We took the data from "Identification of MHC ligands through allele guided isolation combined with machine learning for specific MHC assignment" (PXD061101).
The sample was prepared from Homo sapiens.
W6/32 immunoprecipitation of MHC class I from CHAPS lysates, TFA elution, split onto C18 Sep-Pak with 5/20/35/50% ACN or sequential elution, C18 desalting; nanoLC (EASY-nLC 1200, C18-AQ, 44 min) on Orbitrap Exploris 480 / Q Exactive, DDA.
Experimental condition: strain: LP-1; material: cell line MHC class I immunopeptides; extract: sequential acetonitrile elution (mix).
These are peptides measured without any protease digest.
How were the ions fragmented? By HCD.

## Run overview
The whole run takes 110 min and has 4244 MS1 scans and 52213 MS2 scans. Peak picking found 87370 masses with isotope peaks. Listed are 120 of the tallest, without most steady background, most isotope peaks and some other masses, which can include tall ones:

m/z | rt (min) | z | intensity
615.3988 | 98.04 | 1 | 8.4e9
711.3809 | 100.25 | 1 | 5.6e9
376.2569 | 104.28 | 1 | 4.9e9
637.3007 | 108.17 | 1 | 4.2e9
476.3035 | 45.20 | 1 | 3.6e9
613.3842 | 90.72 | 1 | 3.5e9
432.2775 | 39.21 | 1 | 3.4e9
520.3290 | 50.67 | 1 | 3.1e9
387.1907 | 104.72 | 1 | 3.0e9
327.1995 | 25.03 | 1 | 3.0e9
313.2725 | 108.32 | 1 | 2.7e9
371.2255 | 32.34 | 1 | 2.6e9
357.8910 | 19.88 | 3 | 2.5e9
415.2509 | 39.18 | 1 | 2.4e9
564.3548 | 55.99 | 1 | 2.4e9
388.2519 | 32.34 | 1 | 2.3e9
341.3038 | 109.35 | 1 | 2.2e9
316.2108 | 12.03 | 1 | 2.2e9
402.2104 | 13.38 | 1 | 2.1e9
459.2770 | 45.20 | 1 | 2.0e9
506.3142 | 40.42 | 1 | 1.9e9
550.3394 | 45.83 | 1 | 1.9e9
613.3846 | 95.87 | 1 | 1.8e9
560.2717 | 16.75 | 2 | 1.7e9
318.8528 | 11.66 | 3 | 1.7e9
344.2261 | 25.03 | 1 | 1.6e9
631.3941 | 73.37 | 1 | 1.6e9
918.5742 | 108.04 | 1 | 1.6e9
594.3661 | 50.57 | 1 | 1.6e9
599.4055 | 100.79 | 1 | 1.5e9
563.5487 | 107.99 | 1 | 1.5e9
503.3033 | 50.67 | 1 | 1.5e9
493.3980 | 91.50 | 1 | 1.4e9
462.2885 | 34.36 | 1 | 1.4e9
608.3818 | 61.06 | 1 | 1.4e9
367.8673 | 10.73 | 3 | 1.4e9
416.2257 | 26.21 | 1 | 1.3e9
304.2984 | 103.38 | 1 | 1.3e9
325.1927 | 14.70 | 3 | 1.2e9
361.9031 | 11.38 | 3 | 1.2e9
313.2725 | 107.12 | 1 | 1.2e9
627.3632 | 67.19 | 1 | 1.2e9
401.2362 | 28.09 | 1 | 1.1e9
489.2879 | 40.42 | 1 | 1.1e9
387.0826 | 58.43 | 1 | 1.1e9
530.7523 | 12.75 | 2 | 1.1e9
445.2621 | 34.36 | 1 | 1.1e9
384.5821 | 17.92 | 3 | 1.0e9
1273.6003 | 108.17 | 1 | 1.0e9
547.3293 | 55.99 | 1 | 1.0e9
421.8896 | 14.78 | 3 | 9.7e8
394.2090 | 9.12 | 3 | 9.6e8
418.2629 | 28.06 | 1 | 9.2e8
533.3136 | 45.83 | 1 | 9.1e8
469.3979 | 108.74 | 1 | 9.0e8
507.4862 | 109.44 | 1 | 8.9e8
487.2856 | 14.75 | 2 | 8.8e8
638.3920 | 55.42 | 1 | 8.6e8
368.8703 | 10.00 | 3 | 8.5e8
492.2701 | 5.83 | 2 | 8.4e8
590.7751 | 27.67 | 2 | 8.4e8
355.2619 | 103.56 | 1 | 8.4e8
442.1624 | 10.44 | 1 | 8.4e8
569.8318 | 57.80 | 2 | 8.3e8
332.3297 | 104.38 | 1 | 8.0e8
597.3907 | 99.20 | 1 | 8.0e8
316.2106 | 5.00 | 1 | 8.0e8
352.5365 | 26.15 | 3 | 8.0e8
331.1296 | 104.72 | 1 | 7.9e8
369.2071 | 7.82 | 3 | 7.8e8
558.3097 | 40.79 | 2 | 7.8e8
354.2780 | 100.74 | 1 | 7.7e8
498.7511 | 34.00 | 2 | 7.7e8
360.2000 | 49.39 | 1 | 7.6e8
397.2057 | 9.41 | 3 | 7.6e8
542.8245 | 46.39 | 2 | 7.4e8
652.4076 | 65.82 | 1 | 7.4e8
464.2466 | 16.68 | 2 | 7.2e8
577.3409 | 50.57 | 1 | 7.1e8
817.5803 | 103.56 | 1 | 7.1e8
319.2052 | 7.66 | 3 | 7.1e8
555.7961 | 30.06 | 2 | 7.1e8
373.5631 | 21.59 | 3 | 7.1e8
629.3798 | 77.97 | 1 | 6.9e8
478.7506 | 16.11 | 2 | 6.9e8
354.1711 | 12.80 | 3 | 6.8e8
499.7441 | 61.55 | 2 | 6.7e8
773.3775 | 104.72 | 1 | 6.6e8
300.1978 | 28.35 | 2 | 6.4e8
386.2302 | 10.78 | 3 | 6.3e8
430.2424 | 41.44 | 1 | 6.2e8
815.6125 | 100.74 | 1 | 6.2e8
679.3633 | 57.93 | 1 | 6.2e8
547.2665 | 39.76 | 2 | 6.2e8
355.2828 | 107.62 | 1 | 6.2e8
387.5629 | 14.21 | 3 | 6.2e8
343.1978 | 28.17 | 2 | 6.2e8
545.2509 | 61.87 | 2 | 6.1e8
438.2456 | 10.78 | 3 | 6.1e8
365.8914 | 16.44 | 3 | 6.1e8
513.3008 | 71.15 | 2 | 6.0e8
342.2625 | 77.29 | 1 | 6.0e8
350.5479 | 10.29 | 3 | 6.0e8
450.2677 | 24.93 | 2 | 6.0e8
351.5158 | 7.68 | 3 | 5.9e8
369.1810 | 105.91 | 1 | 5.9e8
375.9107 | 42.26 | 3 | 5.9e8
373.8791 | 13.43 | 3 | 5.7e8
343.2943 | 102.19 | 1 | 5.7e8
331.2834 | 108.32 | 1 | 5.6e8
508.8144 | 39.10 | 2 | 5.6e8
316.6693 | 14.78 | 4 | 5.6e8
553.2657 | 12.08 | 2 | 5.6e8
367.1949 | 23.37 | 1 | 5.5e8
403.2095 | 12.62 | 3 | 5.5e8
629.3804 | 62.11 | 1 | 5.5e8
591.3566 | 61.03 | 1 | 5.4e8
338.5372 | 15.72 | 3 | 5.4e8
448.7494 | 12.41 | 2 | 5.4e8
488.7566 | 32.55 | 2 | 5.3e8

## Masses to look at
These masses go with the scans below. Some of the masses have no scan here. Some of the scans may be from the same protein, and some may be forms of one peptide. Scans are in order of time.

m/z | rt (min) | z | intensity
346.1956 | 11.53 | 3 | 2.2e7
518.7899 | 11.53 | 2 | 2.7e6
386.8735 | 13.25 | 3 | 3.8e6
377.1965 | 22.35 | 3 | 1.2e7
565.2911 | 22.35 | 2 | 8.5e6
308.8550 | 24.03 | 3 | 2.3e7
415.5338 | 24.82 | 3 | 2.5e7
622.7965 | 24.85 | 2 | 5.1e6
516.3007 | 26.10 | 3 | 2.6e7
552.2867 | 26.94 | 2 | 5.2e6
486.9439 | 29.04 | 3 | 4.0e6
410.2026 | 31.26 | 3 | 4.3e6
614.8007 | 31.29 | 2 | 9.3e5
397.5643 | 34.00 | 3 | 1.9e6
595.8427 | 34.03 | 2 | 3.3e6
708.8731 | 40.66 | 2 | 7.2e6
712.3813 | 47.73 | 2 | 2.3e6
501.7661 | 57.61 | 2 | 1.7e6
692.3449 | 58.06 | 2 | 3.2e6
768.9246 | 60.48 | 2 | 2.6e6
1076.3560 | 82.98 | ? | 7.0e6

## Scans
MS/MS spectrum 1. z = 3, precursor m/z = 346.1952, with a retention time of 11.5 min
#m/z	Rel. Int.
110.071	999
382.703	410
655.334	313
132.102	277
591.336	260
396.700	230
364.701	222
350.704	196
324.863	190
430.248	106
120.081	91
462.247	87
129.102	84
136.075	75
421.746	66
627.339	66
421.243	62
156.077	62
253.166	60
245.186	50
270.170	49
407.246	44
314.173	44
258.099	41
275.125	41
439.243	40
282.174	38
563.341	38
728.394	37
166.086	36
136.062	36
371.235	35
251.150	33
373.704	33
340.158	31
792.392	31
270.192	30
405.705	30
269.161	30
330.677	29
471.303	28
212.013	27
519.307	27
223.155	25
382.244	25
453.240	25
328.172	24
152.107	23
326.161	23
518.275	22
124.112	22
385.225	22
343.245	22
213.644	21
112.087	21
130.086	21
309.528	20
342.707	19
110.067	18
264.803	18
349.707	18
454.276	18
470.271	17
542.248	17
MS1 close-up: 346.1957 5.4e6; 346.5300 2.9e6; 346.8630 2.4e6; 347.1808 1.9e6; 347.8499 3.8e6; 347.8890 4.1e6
Shortlist:
* LRTM[+15.9949]HHLL (prob. 99%)
Source protein: Multifunctional methyltransferase subunit TRM112-like protein (TRMT112, Q9UI30)
Annotated peaks: 110.071 immonium H, 112.087 immonium R-17, 132.102 y1, 223.155 int(HL-28), 245.186 y2, 251.150 int(HL), 253.166 b2-17, 270.192 b2, 275.125 int(HH), 324.863 parent-64^3, 328.172 b5^2, 343.245 a3, 382.244 y3, 396.700 b6^2, 430.248 y7-64^2, 453.240 b7^2, 454.276 b4-64, 462.247 y7^2, 518.275 b4, 519.307 y4, 542.248 int(RTM[+15.9949]H), 591.336 b5-64, 627.339 a5, 655.334 b5, 728.394 b6-64, 792.392 b6

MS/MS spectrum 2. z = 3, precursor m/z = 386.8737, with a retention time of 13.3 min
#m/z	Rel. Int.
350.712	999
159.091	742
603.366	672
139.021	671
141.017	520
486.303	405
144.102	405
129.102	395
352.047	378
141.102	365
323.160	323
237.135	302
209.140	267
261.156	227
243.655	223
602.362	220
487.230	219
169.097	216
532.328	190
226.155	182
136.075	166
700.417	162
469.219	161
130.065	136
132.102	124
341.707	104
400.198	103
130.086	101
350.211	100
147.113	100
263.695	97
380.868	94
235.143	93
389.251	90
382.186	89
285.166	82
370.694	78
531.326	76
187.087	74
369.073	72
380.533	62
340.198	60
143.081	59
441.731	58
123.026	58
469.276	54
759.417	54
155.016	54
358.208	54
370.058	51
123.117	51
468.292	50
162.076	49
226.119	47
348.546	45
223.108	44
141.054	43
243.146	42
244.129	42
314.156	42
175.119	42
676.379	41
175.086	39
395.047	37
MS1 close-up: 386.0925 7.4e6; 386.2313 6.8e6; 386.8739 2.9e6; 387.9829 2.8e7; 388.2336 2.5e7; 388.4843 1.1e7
Shortlist:
* HVYSWPKNK (prob. 99%)
Source protein: E3 ubiquitin ligase TRAF3IP2 (TRAF3IP2, O43734)
Annotated peaks: 129.102 y1-18, 130.086 y1-17, 136.075 immonium Y, 147.113 y1, 159.091 immonium W, 209.140 a2, 235.143 y4-17^2, 237.135 b2, 243.146 y2-18, 243.655 y4^2, 244.129 y2-17, 261.156 y2, 340.198 int(PKN), 380.868 parent-18^3, 382.186 b3-18, 389.251 y3, 400.198 b3, 468.292 y4-18, 469.219 b4-18, 469.276 y4-17, 486.303 y4, 487.230 b4, 759.417 y6

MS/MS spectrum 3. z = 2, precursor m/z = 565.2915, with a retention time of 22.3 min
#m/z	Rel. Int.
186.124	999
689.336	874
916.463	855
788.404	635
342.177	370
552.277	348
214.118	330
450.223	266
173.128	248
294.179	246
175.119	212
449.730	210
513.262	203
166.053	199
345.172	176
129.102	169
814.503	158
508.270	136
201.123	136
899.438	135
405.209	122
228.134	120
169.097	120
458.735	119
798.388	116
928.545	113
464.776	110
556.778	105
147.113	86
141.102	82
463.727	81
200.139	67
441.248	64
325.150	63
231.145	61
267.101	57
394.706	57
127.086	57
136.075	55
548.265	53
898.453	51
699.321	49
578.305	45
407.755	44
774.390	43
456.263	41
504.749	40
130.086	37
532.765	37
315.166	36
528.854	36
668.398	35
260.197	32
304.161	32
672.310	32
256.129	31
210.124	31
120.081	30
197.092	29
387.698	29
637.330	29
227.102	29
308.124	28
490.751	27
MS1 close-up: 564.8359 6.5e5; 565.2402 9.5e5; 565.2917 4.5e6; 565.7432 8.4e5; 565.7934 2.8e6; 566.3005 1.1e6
Shortlist:
* NVQVHFTER (prob. 99%)
Source protein: Calcyclin-binding protein (CACYBP, Q9HB71)
Annotated peaks: 120.081 immonium F, 175.119 y1, 186.124 a2, 197.092 b2-17, 200.139 int(VQ-28), 214.118 b2, 228.134 int(VQ), 304.161 y2, 325.150 b3-17, 342.177 b3, 345.172 y5^2, 394.706 y6^2, 405.209 y3, 441.248 b4, 449.730 y7-18^2, 450.223 y7-17^2, 458.735 y7^2, 508.270 y8^2, 552.277 y4, 556.778 parent-17^2, 578.305 b5, 672.310 y5-17, 689.336 y5, 788.404 y6, 898.453 y7-18, 899.438 y7-17, 916.463 y7

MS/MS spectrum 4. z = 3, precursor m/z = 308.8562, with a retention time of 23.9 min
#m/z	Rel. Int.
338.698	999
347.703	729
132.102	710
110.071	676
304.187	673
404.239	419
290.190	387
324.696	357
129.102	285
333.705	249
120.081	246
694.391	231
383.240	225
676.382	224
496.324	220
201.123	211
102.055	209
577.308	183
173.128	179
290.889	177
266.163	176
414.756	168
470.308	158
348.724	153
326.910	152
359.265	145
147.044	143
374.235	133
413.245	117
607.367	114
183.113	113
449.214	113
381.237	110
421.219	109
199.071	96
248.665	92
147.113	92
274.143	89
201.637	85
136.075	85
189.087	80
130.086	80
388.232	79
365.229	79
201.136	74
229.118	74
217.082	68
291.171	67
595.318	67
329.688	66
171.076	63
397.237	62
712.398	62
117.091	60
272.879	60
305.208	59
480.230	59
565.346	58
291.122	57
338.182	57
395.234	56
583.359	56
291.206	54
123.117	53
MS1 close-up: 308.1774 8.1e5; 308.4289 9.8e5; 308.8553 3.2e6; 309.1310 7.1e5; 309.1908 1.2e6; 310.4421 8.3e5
Shortlist:
* VESLHKVL (prob. 99%)
Source protein: Nucleoporin p54 (NUP54, Q7Z3B4)
Annotated peaks: 102.055 immonium E, 110.071 immonium H, 132.102 y1, 189.087 int(ES-28), 199.071 int(ES-18), 201.123 a2, 217.082 int(ES), 229.118 b2, 248.665 y4^2, 266.163 int(HK), 305.208 y5^2, 338.182 int(SLH), 338.698 b6-18^2, 347.703 b6^2, 348.724 y6^2, 359.265 y3, 365.229 int(HKV), 388.232 b7-18^2, 397.237 b7^2, 404.239 y7-18^2, 413.245 y7^2, 496.324 y4, 676.382 b6-18, 694.391 b6

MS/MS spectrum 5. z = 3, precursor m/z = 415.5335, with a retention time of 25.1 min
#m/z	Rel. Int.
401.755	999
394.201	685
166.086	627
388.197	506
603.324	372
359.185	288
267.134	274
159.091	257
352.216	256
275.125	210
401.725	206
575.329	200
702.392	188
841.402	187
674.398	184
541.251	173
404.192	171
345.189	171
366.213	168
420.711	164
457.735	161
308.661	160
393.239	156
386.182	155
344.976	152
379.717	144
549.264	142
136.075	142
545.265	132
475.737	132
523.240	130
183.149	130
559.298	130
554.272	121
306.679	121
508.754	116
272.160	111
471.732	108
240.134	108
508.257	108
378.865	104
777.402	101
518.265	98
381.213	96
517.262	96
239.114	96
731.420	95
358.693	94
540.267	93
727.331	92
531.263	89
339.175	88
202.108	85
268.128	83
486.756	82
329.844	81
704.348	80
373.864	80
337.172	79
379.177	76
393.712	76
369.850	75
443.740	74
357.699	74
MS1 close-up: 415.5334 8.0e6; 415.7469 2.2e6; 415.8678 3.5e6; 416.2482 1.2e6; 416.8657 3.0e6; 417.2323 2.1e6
Shortlist:
* M[+15.9949]EKIWHHTF (prob. 99%)
Source protein: Actin, cytoplasmic 2 (ACTG1, P63261) (or a close relative)
Annotated peaks: 159.091 immonium W, 166.086 y1, 267.134 y2, 386.182 y3-18, 394.201 parent-64^3, 404.192 y3, 420.711 y6^2, 518.265 b4, 523.240 y4-18, 541.251 y4, 704.348 b5, 727.331 y5, 777.402 b6-64, 841.402 b6

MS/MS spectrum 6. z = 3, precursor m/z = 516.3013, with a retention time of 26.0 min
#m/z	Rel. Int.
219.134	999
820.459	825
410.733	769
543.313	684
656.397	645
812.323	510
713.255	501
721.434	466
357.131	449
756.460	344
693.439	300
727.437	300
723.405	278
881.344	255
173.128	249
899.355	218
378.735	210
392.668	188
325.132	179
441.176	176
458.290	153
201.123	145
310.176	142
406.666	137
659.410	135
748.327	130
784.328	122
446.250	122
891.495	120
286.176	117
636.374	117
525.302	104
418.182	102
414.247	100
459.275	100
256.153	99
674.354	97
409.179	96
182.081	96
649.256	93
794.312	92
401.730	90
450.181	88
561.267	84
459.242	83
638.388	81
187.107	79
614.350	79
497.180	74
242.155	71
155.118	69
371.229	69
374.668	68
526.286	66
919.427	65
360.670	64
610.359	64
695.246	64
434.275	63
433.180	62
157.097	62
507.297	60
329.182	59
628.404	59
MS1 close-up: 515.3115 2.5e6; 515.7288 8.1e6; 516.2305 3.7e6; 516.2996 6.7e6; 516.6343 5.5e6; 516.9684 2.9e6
Shortlist:
* KEITALAPSTM[+15.9949]KIK (prob. 90%)
Source protein: Actin, cytoplasmic 2 (ACTG1, P63261) (or a close relative)
Annotated peaks: 286.176 int(ITA), 310.176 y5-17^2, 371.229 b3, 378.735 y7-64^2, 401.730 y7-18^2, 410.733 y7^2, 446.250 y8^2, 525.302 b5-18, 526.286 b5-17, 543.313 b5, 561.267 int(PSTM[+15.9949]K), 628.404 a6, 636.374 y5, 638.388 b6-18, 656.397 b6, 659.410 y6-64, 674.354 int(PSTM[+15.9949]KI), 723.405 y6, 727.437 b7, 756.460 y7-64, 820.459 y7, 891.495 y8

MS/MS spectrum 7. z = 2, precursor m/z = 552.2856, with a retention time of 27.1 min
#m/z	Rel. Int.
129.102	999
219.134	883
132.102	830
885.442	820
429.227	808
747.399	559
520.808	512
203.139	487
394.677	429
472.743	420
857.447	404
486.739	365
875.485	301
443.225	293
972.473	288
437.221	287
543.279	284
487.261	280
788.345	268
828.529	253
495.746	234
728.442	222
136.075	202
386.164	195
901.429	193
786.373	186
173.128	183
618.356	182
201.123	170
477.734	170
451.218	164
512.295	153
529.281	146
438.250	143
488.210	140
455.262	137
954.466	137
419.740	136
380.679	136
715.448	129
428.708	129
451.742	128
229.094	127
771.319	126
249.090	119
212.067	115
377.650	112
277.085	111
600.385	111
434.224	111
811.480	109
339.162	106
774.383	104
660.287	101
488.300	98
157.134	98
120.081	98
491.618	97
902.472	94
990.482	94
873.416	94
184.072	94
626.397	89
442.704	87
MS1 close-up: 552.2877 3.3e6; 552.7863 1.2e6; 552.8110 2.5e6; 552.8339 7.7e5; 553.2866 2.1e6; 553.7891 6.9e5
Shortlist:
* NNM[+15.9949]QRQLAL (prob. 99%)
Source protein: Importin-5 (IPO5, O00410)
Annotated peaks: 132.102 y1, 203.139 y2, 212.067 b2-17, 229.094 b2, 386.164 b6-17^2, 394.677 b6^2, 442.704 b7-17^2, 451.218 b7^2, 477.734 b8-18^2, 486.739 b8^2, 543.279 parent-18^2, 600.385 y5, 660.287 b5, 728.442 y6, 771.319 b6-17, 788.345 b6, 811.480 y7-64, 875.485 y7, 901.429 b7, 954.466 b8-18, 972.473 b8

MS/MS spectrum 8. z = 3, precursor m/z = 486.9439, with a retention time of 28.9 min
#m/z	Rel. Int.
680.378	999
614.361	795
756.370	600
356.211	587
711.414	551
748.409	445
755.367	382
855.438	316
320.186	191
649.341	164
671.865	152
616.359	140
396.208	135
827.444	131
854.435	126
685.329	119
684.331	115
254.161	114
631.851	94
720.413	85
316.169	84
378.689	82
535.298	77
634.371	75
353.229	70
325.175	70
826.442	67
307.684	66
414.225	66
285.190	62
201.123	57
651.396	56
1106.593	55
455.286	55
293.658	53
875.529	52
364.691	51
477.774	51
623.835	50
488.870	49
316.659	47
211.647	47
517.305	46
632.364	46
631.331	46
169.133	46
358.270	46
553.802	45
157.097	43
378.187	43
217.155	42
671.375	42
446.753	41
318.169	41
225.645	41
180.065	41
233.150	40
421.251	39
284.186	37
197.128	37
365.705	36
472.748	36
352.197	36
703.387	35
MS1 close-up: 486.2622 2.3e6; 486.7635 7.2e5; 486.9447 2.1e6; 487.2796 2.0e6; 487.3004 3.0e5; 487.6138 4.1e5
Shortlist:
* VPRPPSNPPARGTL (prob. 99%)
Source protein: E3 ubiquitin ligase TRAF3IP2 (TRAF3IP2, O43734)
Annotated peaks: 169.133 a2, 197.128 b2, 225.645 b4^2, 233.150 y2, 254.161 int(PR), 307.684 y6^2, 353.229 b3, 356.211 y7^2, 365.705 b7-18^2, 414.225 b8-18^2, 517.305 y5, 535.298 int(PRPPS), 553.802 y11^2, 614.361 y6, 616.359 b6-18, 631.851 y12^2, 634.371 b6, 649.341 int(PRPPSN), 671.375 y13-18^2, 671.865 y13-17^2, 680.378 y13^2, 711.414 y7, 720.413 a7, 748.409 b7, 827.444 b8-18, 1106.593 y11

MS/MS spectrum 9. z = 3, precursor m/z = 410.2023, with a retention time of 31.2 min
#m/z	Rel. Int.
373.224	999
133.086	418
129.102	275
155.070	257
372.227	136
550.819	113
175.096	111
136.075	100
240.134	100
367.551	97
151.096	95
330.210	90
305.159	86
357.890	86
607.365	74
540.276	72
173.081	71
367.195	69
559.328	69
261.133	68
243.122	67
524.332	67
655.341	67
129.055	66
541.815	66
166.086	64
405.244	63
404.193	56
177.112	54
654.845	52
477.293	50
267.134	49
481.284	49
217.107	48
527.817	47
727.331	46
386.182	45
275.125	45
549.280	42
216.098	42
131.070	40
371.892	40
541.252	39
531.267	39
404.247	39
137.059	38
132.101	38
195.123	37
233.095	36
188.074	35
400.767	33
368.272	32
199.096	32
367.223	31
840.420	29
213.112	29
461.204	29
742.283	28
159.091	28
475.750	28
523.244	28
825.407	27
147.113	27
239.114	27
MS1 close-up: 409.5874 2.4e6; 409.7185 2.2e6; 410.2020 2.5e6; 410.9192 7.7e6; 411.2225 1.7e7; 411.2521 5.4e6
Compared with scan 5, the neutral mass is about 15.99 Da lighter. The peaks in common include scan 5's y1, y2, y3, y4 and y5. Shifted by that mass: that scan's b6 to 825.407.
Shortlist:
* MEKIWHHTF (prob. 90%)
Source protein: Actin, cytoplasmic 2 (ACTG1, P63261) (or a close relative)
Annotated peaks: 159.091 immonium W, 166.086 y1, 233.095 a2, 243.122 b4-17^2, 267.134 y2, 386.182 y3-18, 404.193 y3, 475.750 y7-18^2, 523.244 y4-18, 540.276 y8-18^2, 541.252 y4, 549.280 y8^2, 727.331 y5, 825.407 b6, 840.420 y6

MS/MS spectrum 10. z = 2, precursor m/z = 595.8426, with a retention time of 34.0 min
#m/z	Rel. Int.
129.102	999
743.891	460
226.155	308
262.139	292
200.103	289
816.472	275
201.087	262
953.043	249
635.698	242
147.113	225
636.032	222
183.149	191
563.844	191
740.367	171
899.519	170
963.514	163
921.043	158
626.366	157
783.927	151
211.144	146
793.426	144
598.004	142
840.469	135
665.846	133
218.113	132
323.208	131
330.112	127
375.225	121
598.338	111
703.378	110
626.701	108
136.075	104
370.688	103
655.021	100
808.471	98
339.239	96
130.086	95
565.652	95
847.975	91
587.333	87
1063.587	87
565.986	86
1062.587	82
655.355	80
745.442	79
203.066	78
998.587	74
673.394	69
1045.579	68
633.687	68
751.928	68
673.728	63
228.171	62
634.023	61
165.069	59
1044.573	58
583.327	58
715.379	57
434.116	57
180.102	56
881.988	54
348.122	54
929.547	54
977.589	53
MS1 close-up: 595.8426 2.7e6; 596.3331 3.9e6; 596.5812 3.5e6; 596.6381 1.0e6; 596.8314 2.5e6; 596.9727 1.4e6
Shortlist:
* KVM[+15.9949]AGSLLLDK (prob. 99%)
Source protein: Cytoplasmic FMR1-interacting protein 1 (CYFIP1, Q7L576)
Annotated peaks: 129.102 y1-18, 130.086 y1-17, 147.113 y1, 211.144 b2-17, 228.171 b2, 262.139 y2, 375.225 y3, 563.844 parent-64^2, 587.333 parent-17^2, 703.378 b7, 745.442 y7, 816.472 b8, 899.519 y9-64, 929.547 b9, 963.514 y9, 998.587 y10-64, 1044.573 b10, 1045.579 b10 iso1, 1062.587 y10, 1063.587 y10 iso1

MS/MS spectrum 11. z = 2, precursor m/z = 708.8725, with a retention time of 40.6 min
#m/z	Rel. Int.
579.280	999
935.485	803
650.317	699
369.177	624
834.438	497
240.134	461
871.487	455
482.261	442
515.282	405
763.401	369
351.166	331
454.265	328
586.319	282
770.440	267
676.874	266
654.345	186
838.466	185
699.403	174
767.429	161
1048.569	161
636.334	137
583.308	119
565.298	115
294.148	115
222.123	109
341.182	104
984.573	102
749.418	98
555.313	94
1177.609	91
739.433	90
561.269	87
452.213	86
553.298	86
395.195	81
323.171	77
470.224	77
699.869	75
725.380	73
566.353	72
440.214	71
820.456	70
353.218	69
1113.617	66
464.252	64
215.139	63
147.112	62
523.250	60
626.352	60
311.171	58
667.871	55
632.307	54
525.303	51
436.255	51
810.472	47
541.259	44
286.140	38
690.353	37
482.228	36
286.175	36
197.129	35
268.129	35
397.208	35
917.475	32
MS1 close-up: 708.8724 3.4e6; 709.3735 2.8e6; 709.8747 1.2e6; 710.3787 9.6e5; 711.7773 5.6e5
Shortlist:
* [-17.0265]-QKEITALAPSTM[+15.9949]K (prob. 99%)
Source protein: Actin, cytoplasmic 2 (ACTG1, P63261) (or a close relative)
Annotated peaks: 147.112 y1, 197.129 int(IT-18), 215.139 int(IT), 222.123 b2-18, 240.134 b2, 268.129 int(PST-18), 286.140 int(PST), 286.175 int(ITA), 294.148 y2, 341.182 a3, 351.166 b3-18, 353.218 int(ALAP), 369.177 b3, 395.195 y3, 454.265 a4, 464.252 b4-18, 482.228 y4, 482.261 b4, 515.282 y5-64, 553.298 b11-18^2, 555.313 a5, 561.269 y5-18, 565.298 b5-18, 579.280 y5, 583.308 b5, 586.319 y6-64, 626.352 a6, 632.307 y6-18, 636.334 b6-18, 650.317 y6, 654.345 b6, 676.874 parent-64^2, 699.403 y7-64, 699.869 parent-18^2, 739.433 a7, 749.418 b7-18, 763.401 y7, 767.429 b7, 770.440 y8-64, 810.472 a8, 820.456 b8-18, 834.438 y8, 838.466 b8, 871.487 y9-64, 917.475 y9-18, 935.485 y9, 984.573 y10-64, 1048.569 y10, 1113.617 y11-64, 1177.609 y11

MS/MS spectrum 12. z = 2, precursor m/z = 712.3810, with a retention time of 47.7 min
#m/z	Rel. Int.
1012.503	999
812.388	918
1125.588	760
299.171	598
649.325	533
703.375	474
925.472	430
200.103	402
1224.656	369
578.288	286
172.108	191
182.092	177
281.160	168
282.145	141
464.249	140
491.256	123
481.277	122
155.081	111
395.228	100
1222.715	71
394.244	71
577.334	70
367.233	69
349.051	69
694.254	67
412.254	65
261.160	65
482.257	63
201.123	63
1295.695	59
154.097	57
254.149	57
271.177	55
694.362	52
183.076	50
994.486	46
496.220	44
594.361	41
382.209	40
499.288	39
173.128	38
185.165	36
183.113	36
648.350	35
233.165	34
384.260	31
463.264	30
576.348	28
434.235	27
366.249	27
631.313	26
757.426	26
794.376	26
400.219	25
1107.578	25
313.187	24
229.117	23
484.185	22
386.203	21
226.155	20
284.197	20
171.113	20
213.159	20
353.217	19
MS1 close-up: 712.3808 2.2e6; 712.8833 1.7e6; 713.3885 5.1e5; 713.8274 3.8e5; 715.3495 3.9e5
Shortlist:
* QAVLSLYASGRTTG (prob. 99%)
Source protein: Actin, cytoplasmic 2 (ACTG1, P63261) (or a close relative)
Annotated peaks: 171.113 int(AV), 172.108 a2, 173.128 int(LS-28), 182.092 b2-18, 183.076 b2-17, 183.113 int(LS-18), 185.165 int(VL-28), 200.103 b2, 201.123 int(LS), 213.159 int(VL), 271.177 a3, 281.160 b3-18, 282.145 b3-17, 284.197 int(AVL), 299.171 b3, 384.260 a4, 394.244 b4-18, 395.228 b4-17, 412.254 b4, 434.235 y4, 481.277 b5-18, 482.257 b5-17, 491.256 y5, 499.288 b5, 578.288 y6, 594.361 b6-18, 631.313 y7-18, 648.350 y13^2, 649.325 y7, 703.375 parent-18^2, 757.426 b7-18, 794.376 y8-18, 812.388 y8, 925.472 y9, 994.486 y10-18, 1012.503 y10, 1107.578 y11-18, 1125.588 y11, 1224.656 y12, 1295.695 y13

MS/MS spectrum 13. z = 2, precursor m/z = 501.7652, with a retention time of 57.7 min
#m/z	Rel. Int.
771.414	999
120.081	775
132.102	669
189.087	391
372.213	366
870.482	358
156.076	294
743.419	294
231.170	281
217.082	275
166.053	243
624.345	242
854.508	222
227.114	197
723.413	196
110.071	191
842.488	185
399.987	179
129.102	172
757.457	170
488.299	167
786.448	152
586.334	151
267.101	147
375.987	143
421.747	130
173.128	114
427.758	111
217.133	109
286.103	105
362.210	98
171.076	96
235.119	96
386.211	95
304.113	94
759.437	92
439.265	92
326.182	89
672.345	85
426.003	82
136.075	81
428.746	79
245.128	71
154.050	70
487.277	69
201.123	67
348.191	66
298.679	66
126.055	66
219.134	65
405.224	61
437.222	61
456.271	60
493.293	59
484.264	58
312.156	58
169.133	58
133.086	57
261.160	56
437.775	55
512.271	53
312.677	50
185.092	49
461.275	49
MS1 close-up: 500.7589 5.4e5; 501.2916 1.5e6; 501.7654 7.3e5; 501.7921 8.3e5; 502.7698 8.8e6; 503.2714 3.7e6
Shortlist:
* SESLFLVAH (prob. 99%)
Source protein: WD repeat-containing protein 20 (WDR20, Q8TBZ3)
Annotated peaks: 110.071 immonium H, 120.081 immonium F, 156.076 y1, 189.087 a2, 217.082 b2, 227.114 y2, 286.103 b3-18, 304.113 b3, 326.182 y3, 348.191 int(SLF), 439.265 y4, 461.275 int(SLFL), 586.334 y5, 786.448 y7

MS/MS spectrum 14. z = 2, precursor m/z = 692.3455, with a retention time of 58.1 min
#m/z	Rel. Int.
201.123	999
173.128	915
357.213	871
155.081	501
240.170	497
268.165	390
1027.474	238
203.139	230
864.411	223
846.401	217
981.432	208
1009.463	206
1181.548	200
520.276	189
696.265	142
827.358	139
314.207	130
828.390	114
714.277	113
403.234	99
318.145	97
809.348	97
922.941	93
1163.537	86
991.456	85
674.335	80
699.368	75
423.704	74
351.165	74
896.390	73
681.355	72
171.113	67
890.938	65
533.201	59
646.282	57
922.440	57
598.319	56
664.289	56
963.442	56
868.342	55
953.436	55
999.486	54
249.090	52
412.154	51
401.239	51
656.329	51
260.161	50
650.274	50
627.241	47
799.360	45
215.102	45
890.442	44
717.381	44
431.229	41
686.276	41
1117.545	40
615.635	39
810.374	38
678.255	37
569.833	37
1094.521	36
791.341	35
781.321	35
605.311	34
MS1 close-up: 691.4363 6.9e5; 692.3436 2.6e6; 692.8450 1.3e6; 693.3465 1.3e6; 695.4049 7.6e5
Shortlist:
* TVLSGGTTM[+15.9949]YPGIA (prob. 99%)
Source protein: Actin, cytoplasmic 2 (ACTG1, P63261) (or a close relative)
Annotated peaks: 155.081 int(PG), 171.113 int(GI), 173.128 a2, 201.123 b2, 203.139 y2, 249.090 int(TM[+15.9949]), 260.161 y3, 268.165 int(PGI), 314.207 b3, 318.145 int(YPG), 357.213 y4, 401.239 b4, 412.154 int(TM[+15.9949]Y), 431.229 int(YPGI), 520.276 y5, 598.319 b7-18, 699.368 b8-18, 717.381 b8, 846.401 b9-18, 864.411 b9, 999.486 a10, 1009.463 b10-18, 1027.474 b10, 1117.545 b12-64, 1163.537 b12-18, 1181.548 b12

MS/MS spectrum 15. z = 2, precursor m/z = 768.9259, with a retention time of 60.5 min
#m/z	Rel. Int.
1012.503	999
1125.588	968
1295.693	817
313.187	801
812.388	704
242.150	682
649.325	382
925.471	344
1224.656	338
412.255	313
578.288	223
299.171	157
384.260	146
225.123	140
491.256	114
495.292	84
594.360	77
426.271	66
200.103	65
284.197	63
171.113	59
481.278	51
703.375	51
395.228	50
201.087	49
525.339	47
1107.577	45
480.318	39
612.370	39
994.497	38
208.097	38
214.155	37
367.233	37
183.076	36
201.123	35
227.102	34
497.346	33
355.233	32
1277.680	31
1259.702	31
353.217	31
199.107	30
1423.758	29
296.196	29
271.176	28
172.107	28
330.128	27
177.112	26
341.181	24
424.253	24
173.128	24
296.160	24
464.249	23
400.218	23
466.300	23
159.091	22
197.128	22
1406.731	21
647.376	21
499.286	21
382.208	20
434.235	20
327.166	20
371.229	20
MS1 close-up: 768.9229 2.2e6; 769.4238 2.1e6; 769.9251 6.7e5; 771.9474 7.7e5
Relative to scan 12, this peptide measures about 113.09 Da heavier. Recurring here: scan 12's y6, y7, y8, y9, y10, y11, y12 and y13. Moved by the same mass: scan 12's b2 to 313.187 (b3 here), b3 to 412.255 (b4 here), b4 to 525.339 (b5 here), b5 to 612.370 (b6 here).
Shortlist:
* IQAVLSLYASGRTTG (prob. 99%)
Source protein: Actin, cytoplasmic 2 (ACTG1, P63261) (or a close relative)
Annotated peaks: 171.113 int(AV), 172.107 int(QA-28), 173.128 int(LS-28), 200.103 int(QA), 201.123 int(LS), 214.155 a2, 225.123 b2-17, 242.150 b2, 284.197 int(AVL), 296.160 b3-17, 299.171 int(QAV), 313.187 b3, 371.229 int(AVLS), 384.260 a4, 395.228 b4-17, 412.255 b4, 434.235 y4, 491.256 y5, 497.346 a5, 525.339 b5, 578.288 y6, 594.360 b6-18, 612.370 b6, 649.325 y7, 703.375 y14-18^2, 812.388 y8, 925.471 y9, 994.497 y10-18, 1012.503 y10, 1107.577 y11-18, 1125.588 y11, 1224.656 y12, 1259.702 b12, 1277.680 y13-18, 1295.693 y13, 1406.731 y14-17, 1423.758 y14

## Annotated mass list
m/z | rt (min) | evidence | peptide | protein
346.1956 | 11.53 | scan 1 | LRTM[+15.9949]HHLL | TRMT112
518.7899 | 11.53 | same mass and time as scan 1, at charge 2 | LRTM[+15.9949]HHLL | TRMT112
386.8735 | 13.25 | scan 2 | HVYSWPKNK | TRAF3IP2
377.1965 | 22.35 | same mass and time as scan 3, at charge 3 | NVQVHFTER | CACYBP
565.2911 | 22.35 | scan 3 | NVQVHFTER | CACYBP
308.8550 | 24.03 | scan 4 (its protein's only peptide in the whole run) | VESLHKVL | NUP54 (rests on one peptide)
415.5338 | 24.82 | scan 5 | M[+15.9949]EKIWHHTF | ACTG1 (or a close relative)
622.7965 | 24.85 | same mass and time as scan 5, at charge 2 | M[+15.9949]EKIWHHTF | ACTG1 (or a close relative)
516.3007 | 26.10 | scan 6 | KEITALAPSTM[+15.9949]KIK | ACTG1 (or a close relative)
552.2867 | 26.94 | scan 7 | NNM[+15.9949]QRQLAL | IPO5
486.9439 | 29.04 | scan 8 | VPRPPSNPPARGTL | TRAF3IP2
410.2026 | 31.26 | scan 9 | MEKIWHHTF | ACTG1 (or a close relative)
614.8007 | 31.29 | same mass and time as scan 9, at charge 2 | MEKIWHHTF | ACTG1 (or a close relative)
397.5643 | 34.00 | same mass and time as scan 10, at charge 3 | KVM[+15.9949]AGSLLLDK | CYFIP1
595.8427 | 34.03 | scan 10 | KVM[+15.9949]AGSLLLDK | CYFIP1
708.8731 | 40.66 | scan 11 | [-17.0265]-QKEITALAPSTM[+15.9949]K | ACTG1 (or a close relative)
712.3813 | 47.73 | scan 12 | QAVLSLYASGRTTG | ACTG1 (or a close relative)
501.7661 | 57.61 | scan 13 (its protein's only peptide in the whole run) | SESLFLVAH | WDR20 (rests on one peptide)
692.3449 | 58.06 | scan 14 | TVLSGGTTM[+15.9949]YPGIA | ACTG1 (or a close relative)
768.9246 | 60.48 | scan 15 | IQAVLSLYASGRTTG | ACTG1 (or a close relative)
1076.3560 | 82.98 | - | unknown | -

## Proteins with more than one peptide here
- Scans 2 and 8: 2 peptides of E3 ubiquitin ligase TRAF3IP2 (TRAF3IP2, O43734). These scans cover residues 387-400 and 537-545 of its 574 residues.
- Scans 5, 6, 9, 11, 12, 14 and 15: 6 peptides of Actin, cytoplasmic 2 (ACTG1, P63261). These scans cover residues 82-90, 136-150, 297-310 and 314-328 of its 375 residues. Each could also come from a close relative.